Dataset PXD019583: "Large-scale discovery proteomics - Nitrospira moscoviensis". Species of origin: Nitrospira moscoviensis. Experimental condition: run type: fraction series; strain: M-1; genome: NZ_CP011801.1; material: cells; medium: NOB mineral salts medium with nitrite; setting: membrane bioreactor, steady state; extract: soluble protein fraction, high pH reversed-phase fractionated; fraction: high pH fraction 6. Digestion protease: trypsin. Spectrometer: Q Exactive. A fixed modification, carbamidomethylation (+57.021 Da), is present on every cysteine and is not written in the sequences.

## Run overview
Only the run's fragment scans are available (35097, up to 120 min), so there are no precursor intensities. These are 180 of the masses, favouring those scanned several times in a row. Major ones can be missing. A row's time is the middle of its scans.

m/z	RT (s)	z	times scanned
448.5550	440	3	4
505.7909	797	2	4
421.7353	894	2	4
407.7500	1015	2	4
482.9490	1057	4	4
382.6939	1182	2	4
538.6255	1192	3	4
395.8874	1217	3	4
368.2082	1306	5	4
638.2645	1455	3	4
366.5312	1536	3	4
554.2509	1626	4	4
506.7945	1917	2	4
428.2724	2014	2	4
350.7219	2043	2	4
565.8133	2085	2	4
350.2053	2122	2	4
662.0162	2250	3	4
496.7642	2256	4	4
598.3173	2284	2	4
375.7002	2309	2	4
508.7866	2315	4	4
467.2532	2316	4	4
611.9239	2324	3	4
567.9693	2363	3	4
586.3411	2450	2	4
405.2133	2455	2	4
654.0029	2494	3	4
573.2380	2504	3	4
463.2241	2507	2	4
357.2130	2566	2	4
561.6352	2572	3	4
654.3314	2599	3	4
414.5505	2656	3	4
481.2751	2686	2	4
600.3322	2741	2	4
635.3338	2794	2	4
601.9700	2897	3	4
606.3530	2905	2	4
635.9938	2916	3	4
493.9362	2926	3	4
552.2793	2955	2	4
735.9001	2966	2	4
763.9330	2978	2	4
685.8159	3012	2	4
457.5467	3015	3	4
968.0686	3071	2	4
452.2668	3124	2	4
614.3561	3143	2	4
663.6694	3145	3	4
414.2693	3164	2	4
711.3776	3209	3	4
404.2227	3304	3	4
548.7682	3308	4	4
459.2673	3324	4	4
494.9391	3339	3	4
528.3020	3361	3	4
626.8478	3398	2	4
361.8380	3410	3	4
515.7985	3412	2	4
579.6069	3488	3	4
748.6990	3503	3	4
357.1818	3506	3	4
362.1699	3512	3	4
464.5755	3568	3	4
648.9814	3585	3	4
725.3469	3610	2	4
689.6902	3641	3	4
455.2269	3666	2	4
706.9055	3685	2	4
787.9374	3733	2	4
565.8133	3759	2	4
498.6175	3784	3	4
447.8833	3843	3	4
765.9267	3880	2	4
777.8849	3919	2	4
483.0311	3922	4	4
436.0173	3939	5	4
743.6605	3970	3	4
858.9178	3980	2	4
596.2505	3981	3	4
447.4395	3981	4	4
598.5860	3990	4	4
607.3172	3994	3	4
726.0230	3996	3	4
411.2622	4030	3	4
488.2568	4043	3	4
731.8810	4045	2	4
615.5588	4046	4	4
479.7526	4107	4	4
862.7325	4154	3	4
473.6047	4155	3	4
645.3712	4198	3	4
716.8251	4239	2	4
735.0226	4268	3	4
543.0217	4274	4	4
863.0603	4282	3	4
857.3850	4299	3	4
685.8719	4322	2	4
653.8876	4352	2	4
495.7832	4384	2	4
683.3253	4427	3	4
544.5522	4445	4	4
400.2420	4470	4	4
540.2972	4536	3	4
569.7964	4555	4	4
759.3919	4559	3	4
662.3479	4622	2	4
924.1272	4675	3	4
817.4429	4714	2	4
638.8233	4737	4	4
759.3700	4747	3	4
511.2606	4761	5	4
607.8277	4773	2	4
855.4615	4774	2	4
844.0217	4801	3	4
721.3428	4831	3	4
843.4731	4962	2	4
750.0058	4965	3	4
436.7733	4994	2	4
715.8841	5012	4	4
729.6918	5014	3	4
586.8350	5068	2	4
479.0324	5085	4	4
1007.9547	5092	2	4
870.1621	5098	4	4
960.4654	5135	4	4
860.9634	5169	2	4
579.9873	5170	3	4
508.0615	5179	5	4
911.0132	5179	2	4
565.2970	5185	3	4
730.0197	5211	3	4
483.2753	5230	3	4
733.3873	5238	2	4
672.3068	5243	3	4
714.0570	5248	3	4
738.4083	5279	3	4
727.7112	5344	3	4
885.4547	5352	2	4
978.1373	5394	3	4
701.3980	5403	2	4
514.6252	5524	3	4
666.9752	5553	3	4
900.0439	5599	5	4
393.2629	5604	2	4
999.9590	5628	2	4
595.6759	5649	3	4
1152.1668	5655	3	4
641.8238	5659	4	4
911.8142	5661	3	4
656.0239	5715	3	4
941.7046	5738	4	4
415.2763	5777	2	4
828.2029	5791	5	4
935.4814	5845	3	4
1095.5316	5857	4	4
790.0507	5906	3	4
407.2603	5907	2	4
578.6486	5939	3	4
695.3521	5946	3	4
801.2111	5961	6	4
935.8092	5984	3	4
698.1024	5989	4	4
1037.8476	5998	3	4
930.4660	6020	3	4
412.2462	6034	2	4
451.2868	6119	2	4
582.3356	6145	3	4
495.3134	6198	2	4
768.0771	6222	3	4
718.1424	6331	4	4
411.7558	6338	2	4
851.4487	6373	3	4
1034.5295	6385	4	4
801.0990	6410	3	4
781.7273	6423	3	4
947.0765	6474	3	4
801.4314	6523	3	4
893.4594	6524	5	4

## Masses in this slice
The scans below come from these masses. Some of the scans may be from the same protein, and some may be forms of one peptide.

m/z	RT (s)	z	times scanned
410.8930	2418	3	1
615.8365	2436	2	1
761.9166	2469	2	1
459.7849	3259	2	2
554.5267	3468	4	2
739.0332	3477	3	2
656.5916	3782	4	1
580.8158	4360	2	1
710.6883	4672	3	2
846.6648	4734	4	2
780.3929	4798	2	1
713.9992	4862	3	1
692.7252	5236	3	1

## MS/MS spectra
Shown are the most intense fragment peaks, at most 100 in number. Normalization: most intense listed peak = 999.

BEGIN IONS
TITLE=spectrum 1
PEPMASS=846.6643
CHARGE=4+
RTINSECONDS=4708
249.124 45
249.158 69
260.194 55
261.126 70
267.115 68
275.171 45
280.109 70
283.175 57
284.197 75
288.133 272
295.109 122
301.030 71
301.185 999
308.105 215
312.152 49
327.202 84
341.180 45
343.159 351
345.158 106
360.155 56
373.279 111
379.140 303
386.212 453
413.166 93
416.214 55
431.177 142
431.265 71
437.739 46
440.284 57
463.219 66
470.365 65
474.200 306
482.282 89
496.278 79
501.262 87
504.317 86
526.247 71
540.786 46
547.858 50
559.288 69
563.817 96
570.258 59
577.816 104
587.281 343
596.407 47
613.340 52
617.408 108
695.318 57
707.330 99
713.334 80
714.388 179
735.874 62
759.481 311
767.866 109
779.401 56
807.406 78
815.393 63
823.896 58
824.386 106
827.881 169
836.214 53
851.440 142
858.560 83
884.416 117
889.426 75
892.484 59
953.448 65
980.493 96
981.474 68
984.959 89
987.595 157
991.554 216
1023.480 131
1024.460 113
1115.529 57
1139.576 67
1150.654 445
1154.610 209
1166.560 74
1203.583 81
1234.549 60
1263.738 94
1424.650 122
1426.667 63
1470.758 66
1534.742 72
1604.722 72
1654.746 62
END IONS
Annotated peaks: none
What it could be: unknown
Some peaks fit a peptide that may have been co-isolated: LPTKPNPSGVYIM[+15.9949]FEGTPYAHLM[+15.9949]VYQDPGK, 4+, precursor 846.41. Ions: 301.185 -> y3+; 416.214 -> y4+; 440.284 -> b4+; 892.484 -> b9+; 991.554 -> b10+; 1203.583 -> y10+; 1534.742 -> y13+

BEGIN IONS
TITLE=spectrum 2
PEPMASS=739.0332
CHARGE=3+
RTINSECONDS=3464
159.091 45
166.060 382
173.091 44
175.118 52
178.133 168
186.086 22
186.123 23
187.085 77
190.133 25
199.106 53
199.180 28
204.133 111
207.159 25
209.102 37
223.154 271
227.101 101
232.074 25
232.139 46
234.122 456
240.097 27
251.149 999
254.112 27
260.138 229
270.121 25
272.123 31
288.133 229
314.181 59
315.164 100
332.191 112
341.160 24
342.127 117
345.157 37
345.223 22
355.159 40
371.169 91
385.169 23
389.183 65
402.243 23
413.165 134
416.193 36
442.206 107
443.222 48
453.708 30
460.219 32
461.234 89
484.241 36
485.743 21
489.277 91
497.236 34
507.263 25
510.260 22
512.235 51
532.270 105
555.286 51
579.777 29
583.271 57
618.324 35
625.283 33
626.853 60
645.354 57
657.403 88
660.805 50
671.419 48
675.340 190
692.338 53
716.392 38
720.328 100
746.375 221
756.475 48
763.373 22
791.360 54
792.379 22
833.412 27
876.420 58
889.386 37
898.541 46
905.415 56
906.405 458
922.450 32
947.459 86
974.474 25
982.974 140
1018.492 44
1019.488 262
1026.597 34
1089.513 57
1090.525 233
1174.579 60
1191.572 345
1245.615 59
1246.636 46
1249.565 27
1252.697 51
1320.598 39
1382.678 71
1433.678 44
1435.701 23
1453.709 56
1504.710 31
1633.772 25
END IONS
Annotated peaks: 251.149 -> b2+; 223.154 -> a2+; 982.974 -> y19++; 413.165 -> internal PEDA; 342.127 -> internal PED; 332.191 -> y3+; 204.133 -> y2+; 532.270 -> y5+; 315.164 -> y3-NH3+; 461.234 -> y4+; 947.459 -> y9+; 1382.678 -> y13+; 1174.579 -> y11+; 1245.615 -> y12+; 314.181 -> y3-H2O+; 876.420 -> y8+; 583.271 -> internal PEDAVA; 645.354 -> y6+; 1453.709 -> y14+; 512.235 -> internal PEDAV; 443.222 -> y4-H2O+; 716.392 -> y7+; 345.157 -> internal LAC; 416.193 -> internal LACA; 833.412 -> b8+; 186.123 -> y2-H2O+; 1435.701 -> y14-H2O+; 485.743 -> b9++
What it could be: {"LHPEDAVAHANLACALAEQGK": "99%"}
Protein: Uncharacterized protein (NITMOv2_4861, A0A0K2GK44)
Likely also present: TWTALCAGESGIGR, 2+, precursor 739.85. Ions: 175.118 -> y1+; 232.139 -> y2+; 288.133 -> b2+; 345.223 -> y3+; 389.183 -> b3+; 402.243 -> y4+; 460.219 -> b4+; 489.277 -> y5+; 675.340 -> y7+; 746.375 -> y8+; 906.405 -> y9+; 1019.488 -> y10+; 1090.525 -> y11+; 1191.572 -> y12+

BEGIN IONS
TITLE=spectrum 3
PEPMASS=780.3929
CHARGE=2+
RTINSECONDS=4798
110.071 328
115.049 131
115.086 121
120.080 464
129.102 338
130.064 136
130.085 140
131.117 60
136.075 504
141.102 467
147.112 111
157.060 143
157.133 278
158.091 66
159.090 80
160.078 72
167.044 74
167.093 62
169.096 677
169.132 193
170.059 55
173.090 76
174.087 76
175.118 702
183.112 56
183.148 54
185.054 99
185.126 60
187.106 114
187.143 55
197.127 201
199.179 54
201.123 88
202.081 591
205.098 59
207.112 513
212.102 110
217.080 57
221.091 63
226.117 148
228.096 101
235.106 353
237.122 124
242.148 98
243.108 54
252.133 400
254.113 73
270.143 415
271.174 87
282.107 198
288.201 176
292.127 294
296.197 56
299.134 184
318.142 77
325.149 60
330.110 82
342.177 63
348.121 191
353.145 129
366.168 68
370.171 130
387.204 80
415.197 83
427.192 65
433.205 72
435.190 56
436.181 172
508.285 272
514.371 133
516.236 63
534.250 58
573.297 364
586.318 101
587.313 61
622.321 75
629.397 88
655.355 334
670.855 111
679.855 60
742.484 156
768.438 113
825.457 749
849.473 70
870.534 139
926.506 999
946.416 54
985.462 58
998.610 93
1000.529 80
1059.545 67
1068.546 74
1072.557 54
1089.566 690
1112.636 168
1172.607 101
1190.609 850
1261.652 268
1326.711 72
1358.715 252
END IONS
Annotated peaks: 926.506 -> y8+; 1190.609 -> y10+; 825.457 -> y7+; 175.118 -> y1+; 1089.566 -> y9+; 169.096 -> internal PA; 202.081 -> b2+; 136.075 -> immonium Y; 141.102 -> internal PA-CO; 120.080 -> immonium F; 270.143 -> internal PAT; 252.133 -> internal PAT-H2O; 655.355 -> y5+; 508.285 -> y4+; 1261.652 -> y11+; 1358.715 -> y12+; 282.107 -> b3-NH3+; 299.134 -> b3+; 288.201 -> y2+; 370.171 -> b4+; 353.145 -> b4-NH3+; 768.438 -> y6+; 670.855 -> y12-H2O++; 212.102 -> internal NP; 1172.607 -> y10-H2O+; 185.054 -> b2-NH3+; 271.174 -> y2-NH3+; 174.087 -> a2+; 173.090 -> internal AT; 622.321 -> y11-H2O++; 433.205 -> internal PATY; 158.091 -> y1-NH3+; 342.177 -> a4+; 221.091 -> internal GY; 679.855 -> y12++; 205.098 -> internal FG; 534.250 -> internal PATYT
What it could be: {"SNPATYTGLFGYIR": "99%"}
Protein: UvrABC system protein A (uvrA, A0A0K2G7P1)

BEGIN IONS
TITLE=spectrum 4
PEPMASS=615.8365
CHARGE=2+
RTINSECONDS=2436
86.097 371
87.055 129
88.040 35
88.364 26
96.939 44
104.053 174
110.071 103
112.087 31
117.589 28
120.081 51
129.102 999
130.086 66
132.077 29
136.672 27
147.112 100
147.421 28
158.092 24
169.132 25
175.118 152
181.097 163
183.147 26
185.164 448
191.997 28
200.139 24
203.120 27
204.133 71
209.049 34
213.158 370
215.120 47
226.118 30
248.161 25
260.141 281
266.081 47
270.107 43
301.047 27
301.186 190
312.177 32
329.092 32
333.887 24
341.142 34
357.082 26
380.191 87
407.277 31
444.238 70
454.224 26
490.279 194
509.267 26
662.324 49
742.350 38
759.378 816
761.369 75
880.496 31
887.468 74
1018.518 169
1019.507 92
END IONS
Annotated peaks: 759.378 -> y7+; 185.164 -> a2+; 86.097 -> immonium L/I; 213.158 -> b2+; 260.141 -> internal MK; 490.279 -> y4+; 104.053 -> immonium M; 1018.518 -> y9+; 175.118 -> y1+; 380.191 -> y7++; 887.468 -> y8+; 444.238 -> y8++; 662.324 -> y6+; 270.107 -> internal PGD; 742.350 -> y7-NH3+; 88.040 -> immonium D; 341.142 -> internal PGDA; 112.087 -> immonium R-NH3; 454.224 -> internal PGDAL; 158.092 -> y1-NH3+
What it could be: {"LVMKPGDALMR": "99%"}
Protein: UvrABC system protein A (uvrA, A0A0K2G7P1)

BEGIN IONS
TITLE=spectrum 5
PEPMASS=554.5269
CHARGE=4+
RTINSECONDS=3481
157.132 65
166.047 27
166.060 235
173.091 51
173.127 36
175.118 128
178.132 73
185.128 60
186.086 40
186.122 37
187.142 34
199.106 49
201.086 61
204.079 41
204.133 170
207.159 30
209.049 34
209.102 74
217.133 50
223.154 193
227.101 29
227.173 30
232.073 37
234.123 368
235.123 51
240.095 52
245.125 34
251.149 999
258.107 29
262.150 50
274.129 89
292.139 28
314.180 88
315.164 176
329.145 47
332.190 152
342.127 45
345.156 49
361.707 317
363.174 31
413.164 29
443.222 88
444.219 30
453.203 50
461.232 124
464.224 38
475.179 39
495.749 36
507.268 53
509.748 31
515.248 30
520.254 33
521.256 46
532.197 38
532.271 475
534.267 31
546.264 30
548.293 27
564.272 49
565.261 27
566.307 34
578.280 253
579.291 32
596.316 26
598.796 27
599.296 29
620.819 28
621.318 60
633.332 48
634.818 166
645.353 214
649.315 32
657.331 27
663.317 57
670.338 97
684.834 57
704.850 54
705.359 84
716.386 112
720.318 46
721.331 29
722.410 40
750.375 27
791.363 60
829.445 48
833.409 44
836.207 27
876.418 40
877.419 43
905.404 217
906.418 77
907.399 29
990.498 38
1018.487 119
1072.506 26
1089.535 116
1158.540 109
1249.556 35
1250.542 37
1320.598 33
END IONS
Same neutral mass as scan 2, at another charge and at about the same time. Recurring here: scan 2's b8+, y2+, y3+, y4+, y5+, y6+, y7+ and y8+.
Annotated peaks: 251.149 -> b2+; 532.271 -> y5+; 578.280 -> b11++; 645.353 -> y6+; 223.154 -> a2+; 315.164 -> y3-NH3+; 204.133 -> y2+; 634.818 -> b12++; 332.190 -> y3+; 461.232 -> y4+; 716.386 -> y7+; 670.338 -> b13++; 443.222 -> y4-H2O+; 314.180 -> y3-H2O+; 209.102 -> internal AH; 157.132 -> internal LA-CO; 201.086 -> internal AE; 185.128 -> internal LA; 240.095 -> internal EQ-H2O; 173.091 -> internal AE-CO; 199.106 -> internal PE-CO; 345.156 -> internal LAC; 329.145 -> internal AEQ; 521.256 -> b10++; 342.127 -> internal PED; 833.409 -> b8+; 877.419 -> y8+ M+1; 204.079 -> internal AC-CO; 186.086 -> internal AN; 876.418 -> y8+; 186.122 -> y2-H2O+; 232.073 -> internal AC; 515.248 -> y5-NH3+; 227.101 -> internal PE; 413.164 -> internal PEDA; 258.107 -> internal EQ
What it could be: {"LHPEDAVAHANLACALAEQGK": "99%"}
Protein: Uncharacterized protein (NITMOv2_4861, A0A0K2GK44)

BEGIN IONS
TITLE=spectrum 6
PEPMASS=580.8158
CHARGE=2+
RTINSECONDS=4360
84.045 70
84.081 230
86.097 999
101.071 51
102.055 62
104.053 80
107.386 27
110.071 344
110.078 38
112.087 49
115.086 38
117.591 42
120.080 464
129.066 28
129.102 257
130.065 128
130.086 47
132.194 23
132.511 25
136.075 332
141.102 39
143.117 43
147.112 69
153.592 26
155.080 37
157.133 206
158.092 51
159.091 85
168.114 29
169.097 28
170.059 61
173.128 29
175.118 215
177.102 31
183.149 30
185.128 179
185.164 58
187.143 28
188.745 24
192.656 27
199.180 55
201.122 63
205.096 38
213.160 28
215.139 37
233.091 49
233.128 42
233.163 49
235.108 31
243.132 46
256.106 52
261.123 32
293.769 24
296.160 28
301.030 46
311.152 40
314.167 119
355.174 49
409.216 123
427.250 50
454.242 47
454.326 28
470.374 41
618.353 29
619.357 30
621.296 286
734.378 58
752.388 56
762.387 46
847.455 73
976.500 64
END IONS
Annotated peaks: 86.097 -> immonium L/I; 120.080 -> immonium F; 621.296 -> y5+; 175.118 -> y1+; 157.133 -> a2+; 185.128 -> b2+; 409.216 -> y3+; 314.167 -> b3+; 847.455 -> y7+; 84.045 -> immonium E-H2O; 976.500 -> y8+; 102.055 -> immonium E; 734.378 -> y6+; 158.092 -> y1-NH3+; 427.250 -> b4+; 112.087 -> immonium R-NH3; 243.132 -> internal LE; 311.152 -> y5++; 215.139 -> internal LE-CO; 235.108 -> internal SF; 296.160 -> b3-H2O+
What it could be: {"ALELLPDSFR": "99%"}
Protein: RNA polymerase sigma factor (NITMOv2_3035, A0A0K2GER1)

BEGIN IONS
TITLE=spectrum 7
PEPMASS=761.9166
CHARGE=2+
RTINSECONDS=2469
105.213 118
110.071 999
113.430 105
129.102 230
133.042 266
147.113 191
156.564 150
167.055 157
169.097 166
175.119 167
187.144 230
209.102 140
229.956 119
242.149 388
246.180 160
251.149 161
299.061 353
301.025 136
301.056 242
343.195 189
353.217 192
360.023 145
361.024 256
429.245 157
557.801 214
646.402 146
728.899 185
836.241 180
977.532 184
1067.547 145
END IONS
Annotated peaks: 110.071 -> immonium H; 242.149 -> b2+; 129.102 -> y1-H2O+; 557.801 -> b10++; 147.113 -> y1+; 343.195 -> b3+; 977.532 -> b9+; 246.180 -> y2+; 1067.547 -> y9+
What it could be: {"LQTLHDVGLHYVK": "99%"}
Protein: UvrABC system protein A (uvrA, A0A0K2G7P1)

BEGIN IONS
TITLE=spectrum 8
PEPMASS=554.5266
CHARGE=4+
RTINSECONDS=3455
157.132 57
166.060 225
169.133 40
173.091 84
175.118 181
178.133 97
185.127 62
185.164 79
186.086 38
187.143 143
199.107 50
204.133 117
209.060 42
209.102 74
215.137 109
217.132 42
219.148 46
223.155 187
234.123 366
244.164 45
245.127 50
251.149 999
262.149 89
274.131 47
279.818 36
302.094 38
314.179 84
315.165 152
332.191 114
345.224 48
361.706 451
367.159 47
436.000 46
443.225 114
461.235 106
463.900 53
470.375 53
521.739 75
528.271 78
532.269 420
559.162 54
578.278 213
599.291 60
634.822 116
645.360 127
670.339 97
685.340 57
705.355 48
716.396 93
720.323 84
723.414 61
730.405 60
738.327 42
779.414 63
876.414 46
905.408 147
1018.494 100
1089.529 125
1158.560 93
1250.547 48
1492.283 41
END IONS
Same neutral mass as scan 2, at another charge and at about the same time. Shared peaks include scan 2's b2+, y2+, y3+, y4+, y5+, y6+, y7+ and y8+.
Annotated peaks: 251.149 -> b2+; 532.269 -> y5+; 578.278 -> b11++; 223.155 -> a2+; 315.165 -> y3-NH3+; 645.360 -> y6+; 204.133 -> y2+; 634.822 -> b12++; 443.225 -> y4-H2O+; 332.191 -> y3+; 461.235 -> y4+; 670.339 -> b13++; 716.396 -> y7+; 314.179 -> y6-H2O++; 209.102 -> internal AH; 185.127 -> internal LA; 157.132 -> internal LA-CO; 876.414 -> y8+; 186.086 -> internal AN
What it could be: {"LHPEDAVAHANLACALAEQGK": "99%"}
Protein: Uncharacterized protein (NITMOv2_4861, A0A0K2GK44)

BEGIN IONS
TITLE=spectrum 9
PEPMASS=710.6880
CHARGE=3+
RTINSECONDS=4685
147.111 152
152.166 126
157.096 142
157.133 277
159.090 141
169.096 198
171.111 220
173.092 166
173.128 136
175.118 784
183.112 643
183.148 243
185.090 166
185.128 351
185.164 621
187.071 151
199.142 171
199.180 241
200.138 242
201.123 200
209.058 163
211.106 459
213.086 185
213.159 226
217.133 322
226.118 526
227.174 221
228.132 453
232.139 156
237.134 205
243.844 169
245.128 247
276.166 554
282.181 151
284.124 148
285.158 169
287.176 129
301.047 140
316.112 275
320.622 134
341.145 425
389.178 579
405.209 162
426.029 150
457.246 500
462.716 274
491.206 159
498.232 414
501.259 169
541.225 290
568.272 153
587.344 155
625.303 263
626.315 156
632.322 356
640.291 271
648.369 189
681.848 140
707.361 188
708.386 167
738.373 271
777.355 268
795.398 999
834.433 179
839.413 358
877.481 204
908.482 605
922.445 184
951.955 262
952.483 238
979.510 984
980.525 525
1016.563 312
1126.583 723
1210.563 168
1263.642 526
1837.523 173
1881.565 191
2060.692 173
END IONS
Annotated peaks: 795.398 -> y7+; 979.510 -> y9+; 175.118 -> y1+; 1126.583 -> y10+; 908.482 -> y8+; 276.166 -> y2+; 1263.642 -> y11+; 211.106 -> b2-NH3+; 228.132 -> b2+; 341.145 -> internal PQD; 839.413 -> y15++; 632.322 -> y11++; 541.225 -> internal PQDAE; 316.112 -> internal DAE; 738.373 -> y6+; 640.291 -> internal PQDAEV; 951.955 -> y17++; 200.138 -> a2+; 405.209 -> y3+; 568.272 -> b5+; 681.848 -> y12++
What it could be: {"LNPQDAEVHFALGGLYETR": "99%"}
Protein: Uncharacterized protein (NITMOv2_4861, A0A0K2GK44)

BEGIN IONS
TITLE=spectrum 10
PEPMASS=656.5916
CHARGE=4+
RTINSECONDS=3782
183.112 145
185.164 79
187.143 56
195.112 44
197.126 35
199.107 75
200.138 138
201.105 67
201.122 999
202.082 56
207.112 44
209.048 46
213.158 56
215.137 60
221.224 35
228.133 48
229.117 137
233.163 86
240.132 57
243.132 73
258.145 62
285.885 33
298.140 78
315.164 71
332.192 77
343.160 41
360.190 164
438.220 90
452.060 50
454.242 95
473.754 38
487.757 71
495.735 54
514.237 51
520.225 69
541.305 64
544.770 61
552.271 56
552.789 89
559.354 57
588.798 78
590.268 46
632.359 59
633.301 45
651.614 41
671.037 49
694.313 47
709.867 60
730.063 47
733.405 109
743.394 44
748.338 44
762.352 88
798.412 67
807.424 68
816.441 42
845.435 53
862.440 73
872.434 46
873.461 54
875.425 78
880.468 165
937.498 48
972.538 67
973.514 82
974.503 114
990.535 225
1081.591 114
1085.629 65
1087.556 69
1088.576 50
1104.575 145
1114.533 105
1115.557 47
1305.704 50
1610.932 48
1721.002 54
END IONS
Annotated peaks: none
What it could be: unknown

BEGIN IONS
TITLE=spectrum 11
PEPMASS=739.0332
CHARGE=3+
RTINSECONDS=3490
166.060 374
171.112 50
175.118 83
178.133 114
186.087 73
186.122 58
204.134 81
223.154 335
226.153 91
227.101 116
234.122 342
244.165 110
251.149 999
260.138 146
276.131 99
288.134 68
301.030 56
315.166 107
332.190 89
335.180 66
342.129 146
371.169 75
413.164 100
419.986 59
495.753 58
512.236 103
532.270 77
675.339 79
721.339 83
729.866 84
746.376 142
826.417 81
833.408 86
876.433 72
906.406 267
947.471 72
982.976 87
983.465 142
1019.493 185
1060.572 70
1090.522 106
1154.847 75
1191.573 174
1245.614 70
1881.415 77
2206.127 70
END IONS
Same precursor as scan 2 and at about the same time. Shared peaks include that scan's b8+, y2+, y3+, y5+, y8+, y9+, y12+ and y19++.
Annotated peaks: 251.149 -> b2+; 223.154 -> a2+; 342.129 -> internal PED; 315.166 -> y3-NH3+; 512.236 -> internal PEDAV; 413.164 -> internal PEDA; 332.190 -> y3+; 982.976 -> y19++; 833.408 -> b8+; 204.134 -> y2+; 532.270 -> y5+; 876.433 -> y8+; 947.471 -> y9+; 1245.614 -> y12+; 186.122 -> y2-H2O+
What it could be: {"LHPEDAVAHANLACALAEQGK": "90%"}
Protein: Uncharacterized protein (NITMOv2_4861, A0A0K2GK44)

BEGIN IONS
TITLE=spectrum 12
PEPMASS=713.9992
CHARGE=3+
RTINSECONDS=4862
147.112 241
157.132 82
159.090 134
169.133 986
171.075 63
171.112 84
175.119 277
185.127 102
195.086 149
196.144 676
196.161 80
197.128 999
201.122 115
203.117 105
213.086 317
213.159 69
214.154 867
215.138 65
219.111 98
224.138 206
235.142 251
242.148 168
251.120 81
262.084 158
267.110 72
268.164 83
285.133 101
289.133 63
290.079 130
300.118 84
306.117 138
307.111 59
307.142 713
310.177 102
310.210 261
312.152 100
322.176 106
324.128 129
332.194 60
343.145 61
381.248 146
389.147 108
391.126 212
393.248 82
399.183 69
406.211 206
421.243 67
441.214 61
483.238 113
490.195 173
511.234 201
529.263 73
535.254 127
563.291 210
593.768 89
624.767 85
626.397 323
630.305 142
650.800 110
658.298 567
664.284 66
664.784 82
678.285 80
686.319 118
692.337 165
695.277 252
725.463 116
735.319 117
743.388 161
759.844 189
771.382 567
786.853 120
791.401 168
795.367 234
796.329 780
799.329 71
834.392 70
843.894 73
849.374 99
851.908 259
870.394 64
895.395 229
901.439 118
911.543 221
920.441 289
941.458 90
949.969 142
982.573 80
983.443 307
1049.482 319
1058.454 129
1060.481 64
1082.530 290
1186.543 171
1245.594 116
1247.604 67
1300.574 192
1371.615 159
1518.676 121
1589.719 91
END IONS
Annotated peaks: 796.329 -> y6+; 307.142 -> y2+; 658.298 -> b5+; 771.382 -> b6+; 1082.530 -> b9+; 695.277 -> y5+; 147.112 -> y1+; 895.395 -> y7+; 391.126 -> internal TCE; 406.211 -> y3+; 511.234 -> b4+; 490.195 -> internal VTCE; 743.388 -> a6+; 630.305 -> a5+; 1058.454 -> y8+; 535.254 -> y4+; 1245.594 -> b10+; 483.238 -> a4+; 389.147 -> internal CEV; 312.152 -> internal PDV; 215.138 -> a2+; 289.133 -> y2-H2O+
What it could be: {"IEMHFLPDVYVTCEVCK": "99%"}
Protein: UvrABC system protein A (uvrA, A0A0K2G7P1)

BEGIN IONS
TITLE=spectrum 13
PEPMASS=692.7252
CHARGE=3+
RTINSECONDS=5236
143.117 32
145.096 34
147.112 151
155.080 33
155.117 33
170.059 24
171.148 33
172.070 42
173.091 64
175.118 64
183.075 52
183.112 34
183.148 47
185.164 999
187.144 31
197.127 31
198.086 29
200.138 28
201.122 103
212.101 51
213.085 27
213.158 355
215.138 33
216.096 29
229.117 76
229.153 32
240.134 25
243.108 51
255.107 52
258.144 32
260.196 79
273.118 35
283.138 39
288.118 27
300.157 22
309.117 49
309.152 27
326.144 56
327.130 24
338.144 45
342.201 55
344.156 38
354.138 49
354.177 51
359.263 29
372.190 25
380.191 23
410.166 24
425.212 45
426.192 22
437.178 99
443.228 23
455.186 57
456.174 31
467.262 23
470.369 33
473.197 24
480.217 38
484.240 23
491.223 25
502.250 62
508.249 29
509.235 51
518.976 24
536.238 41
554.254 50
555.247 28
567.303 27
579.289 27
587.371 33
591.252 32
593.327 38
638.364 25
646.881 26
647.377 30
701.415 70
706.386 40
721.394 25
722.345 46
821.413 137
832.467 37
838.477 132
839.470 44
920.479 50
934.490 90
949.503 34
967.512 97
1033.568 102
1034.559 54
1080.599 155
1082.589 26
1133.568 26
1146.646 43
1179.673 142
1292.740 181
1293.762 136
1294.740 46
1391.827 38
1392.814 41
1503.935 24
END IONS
Annotated peaks: 185.164 -> a2+; 213.158 -> b2+; 1292.740 -> y11+; 1080.599 -> y9+; 147.112 -> y1+; 1179.673 -> y10+; 838.477 -> y7+; 201.122 -> internal TV; 967.512 -> y8+; 260.196 -> y2+; 229.117 -> internal VE; 701.415 -> y6+; 342.201 -> b3+; 255.107 -> internal GNT-H2O; 243.108 -> internal AGN; 172.070 -> internal GN; 480.217 -> internal HNLD; 344.156 -> internal AGNT; 1391.827 -> y12+; 832.467 -> y15++; 273.118 -> internal GNT; 183.112 -> internal TV-H2O; 949.503 -> y8-H2O+; 587.371 -> y5+; 647.377 -> y11++ M+1; 198.086 -> internal NT-H2O; 216.096 -> internal NT; 359.263 -> y3+; 646.881 -> y11++; 638.364 -> y11-NH3++; 380.191 -> internal IEH
What it could be: {"LVEAGNTVLVIEHNLDVIK": "99%"}
Protein: UvrABC system protein A (uvrA, A0A0K2G7P1)

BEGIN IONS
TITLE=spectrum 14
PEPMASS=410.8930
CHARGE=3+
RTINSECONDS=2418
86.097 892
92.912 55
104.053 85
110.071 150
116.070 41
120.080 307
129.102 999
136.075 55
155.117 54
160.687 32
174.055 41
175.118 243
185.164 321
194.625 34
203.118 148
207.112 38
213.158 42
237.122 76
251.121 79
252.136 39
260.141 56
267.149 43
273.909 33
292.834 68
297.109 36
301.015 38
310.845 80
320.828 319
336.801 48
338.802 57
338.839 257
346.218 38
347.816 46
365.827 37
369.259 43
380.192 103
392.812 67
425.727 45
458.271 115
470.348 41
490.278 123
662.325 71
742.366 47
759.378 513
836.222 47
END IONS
The same neutral mass as scan 4, at another charge and at about the same time. Shared peaks include scan 4's b2+, y1+, y4+, y6+, y7+ and y7++.
Annotated peaks: 86.097 -> immonium L/I; 759.378 -> y7+; 185.164 -> a2+; 175.118 -> y1+; 490.278 -> y4+; 380.192 -> y7++; 104.053 -> immonium M; 662.325 -> y6+; 213.158 -> b2+
What it could be: {"LVMKPGDALMR": "99%"}
Protein: UvrABC system protein A (uvrA, A0A0K2G7P1)

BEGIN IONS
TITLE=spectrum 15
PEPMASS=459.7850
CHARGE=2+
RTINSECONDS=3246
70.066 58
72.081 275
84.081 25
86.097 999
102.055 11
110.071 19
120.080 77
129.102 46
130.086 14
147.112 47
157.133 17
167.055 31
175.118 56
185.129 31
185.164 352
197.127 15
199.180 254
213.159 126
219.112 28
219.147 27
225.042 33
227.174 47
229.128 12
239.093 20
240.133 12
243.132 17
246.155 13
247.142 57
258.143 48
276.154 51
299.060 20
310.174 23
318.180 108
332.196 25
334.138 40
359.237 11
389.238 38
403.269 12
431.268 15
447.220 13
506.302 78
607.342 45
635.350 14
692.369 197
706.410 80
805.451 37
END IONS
Annotated peaks: 86.097 -> immonium L/I; 185.164 -> a2+; 72.081 -> immonium V; 213.159 -> b2+; 318.180 -> internal VFA; 706.410 -> y6+; 120.080 -> immonium F; 247.142 -> internal VF; 276.154 -> y2+; 258.143 -> y2-H2O+; 147.112 -> y1+; 129.102 -> y1-H2O+; 607.342 -> y5+; 389.238 -> y3+; 185.129 -> internal AL; 219.112 -> internal FA; 219.147 -> internal VF-CO; 332.196 -> internal FAL; 84.081 -> immonium K-NH3; 157.133 -> internal AL-CO; 243.132 -> internal LE; 130.086 -> y1-NH3+; 102.055 -> immonium E
What it could be: {"VIVFALEK": "99%"}
Protein: Na+-translocating membrane potential-generating system MpsC domain-containing protein (NITMOv2_4852, A0A0K2GJU0)
Likely also present: LLGEFIAR, 2+, precursor 459.77. Ions: 175.118 -> y1+; 227.174 -> b2+; 246.155 -> y2+; 359.237 -> y3+; 635.350 -> y5+; 692.369 -> y6+; 805.451 -> y7+

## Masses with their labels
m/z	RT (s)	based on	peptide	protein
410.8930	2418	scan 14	LVMKPGDALMR	uvrA
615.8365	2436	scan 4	LVMKPGDALMR	uvrA
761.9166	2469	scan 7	LQTLHDVGLHYVK	uvrA
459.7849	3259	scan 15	VIVFALEK	Na+-translocating membrane potential-generating system MpsC domain-containing protein (A0A0K2GJU0)
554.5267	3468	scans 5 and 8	LHPEDAVAHANLACALAEQGK	Uncharacterized protein (A0A0K2GK44)
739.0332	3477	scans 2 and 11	LHPEDAVAHANLACALAEQGK	Uncharacterized protein (A0A0K2GK44)
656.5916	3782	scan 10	not assigned	-
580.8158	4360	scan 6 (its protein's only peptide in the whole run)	ALELLPDSFR	RNA polymerase sigma factor (A0A0K2GER1) (rests on one peptide)
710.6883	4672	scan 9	LNPQDAEVHFALGGLYETR	Uncharacterized protein (A0A0K2GK44)
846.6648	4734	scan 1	not assigned	-
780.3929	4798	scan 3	SNPATYTGLFGYIR	uvrA
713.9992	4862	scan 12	IEMHFLPDVYVTCEVCK	uvrA
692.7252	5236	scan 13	LVEAGNTVLVIEHNLDVIK	uvrA

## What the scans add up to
- Scans 2, 5, 8, 9 and 11: 2 peptides of Uncharacterized protein (NITMOv2_4861, A0A0K2GK44). These scans cover residues 193-213 and 227-245 of its 351 residues.
- Scans 3, 4, 7, 12, 13 and 14: 5 peptides of UvrABC system protein A (uvrA, A0A0K2G7P1). These scans cover residues 208-218, 593-606, 645-661, 704-716 and 772-790 of its 836 residues.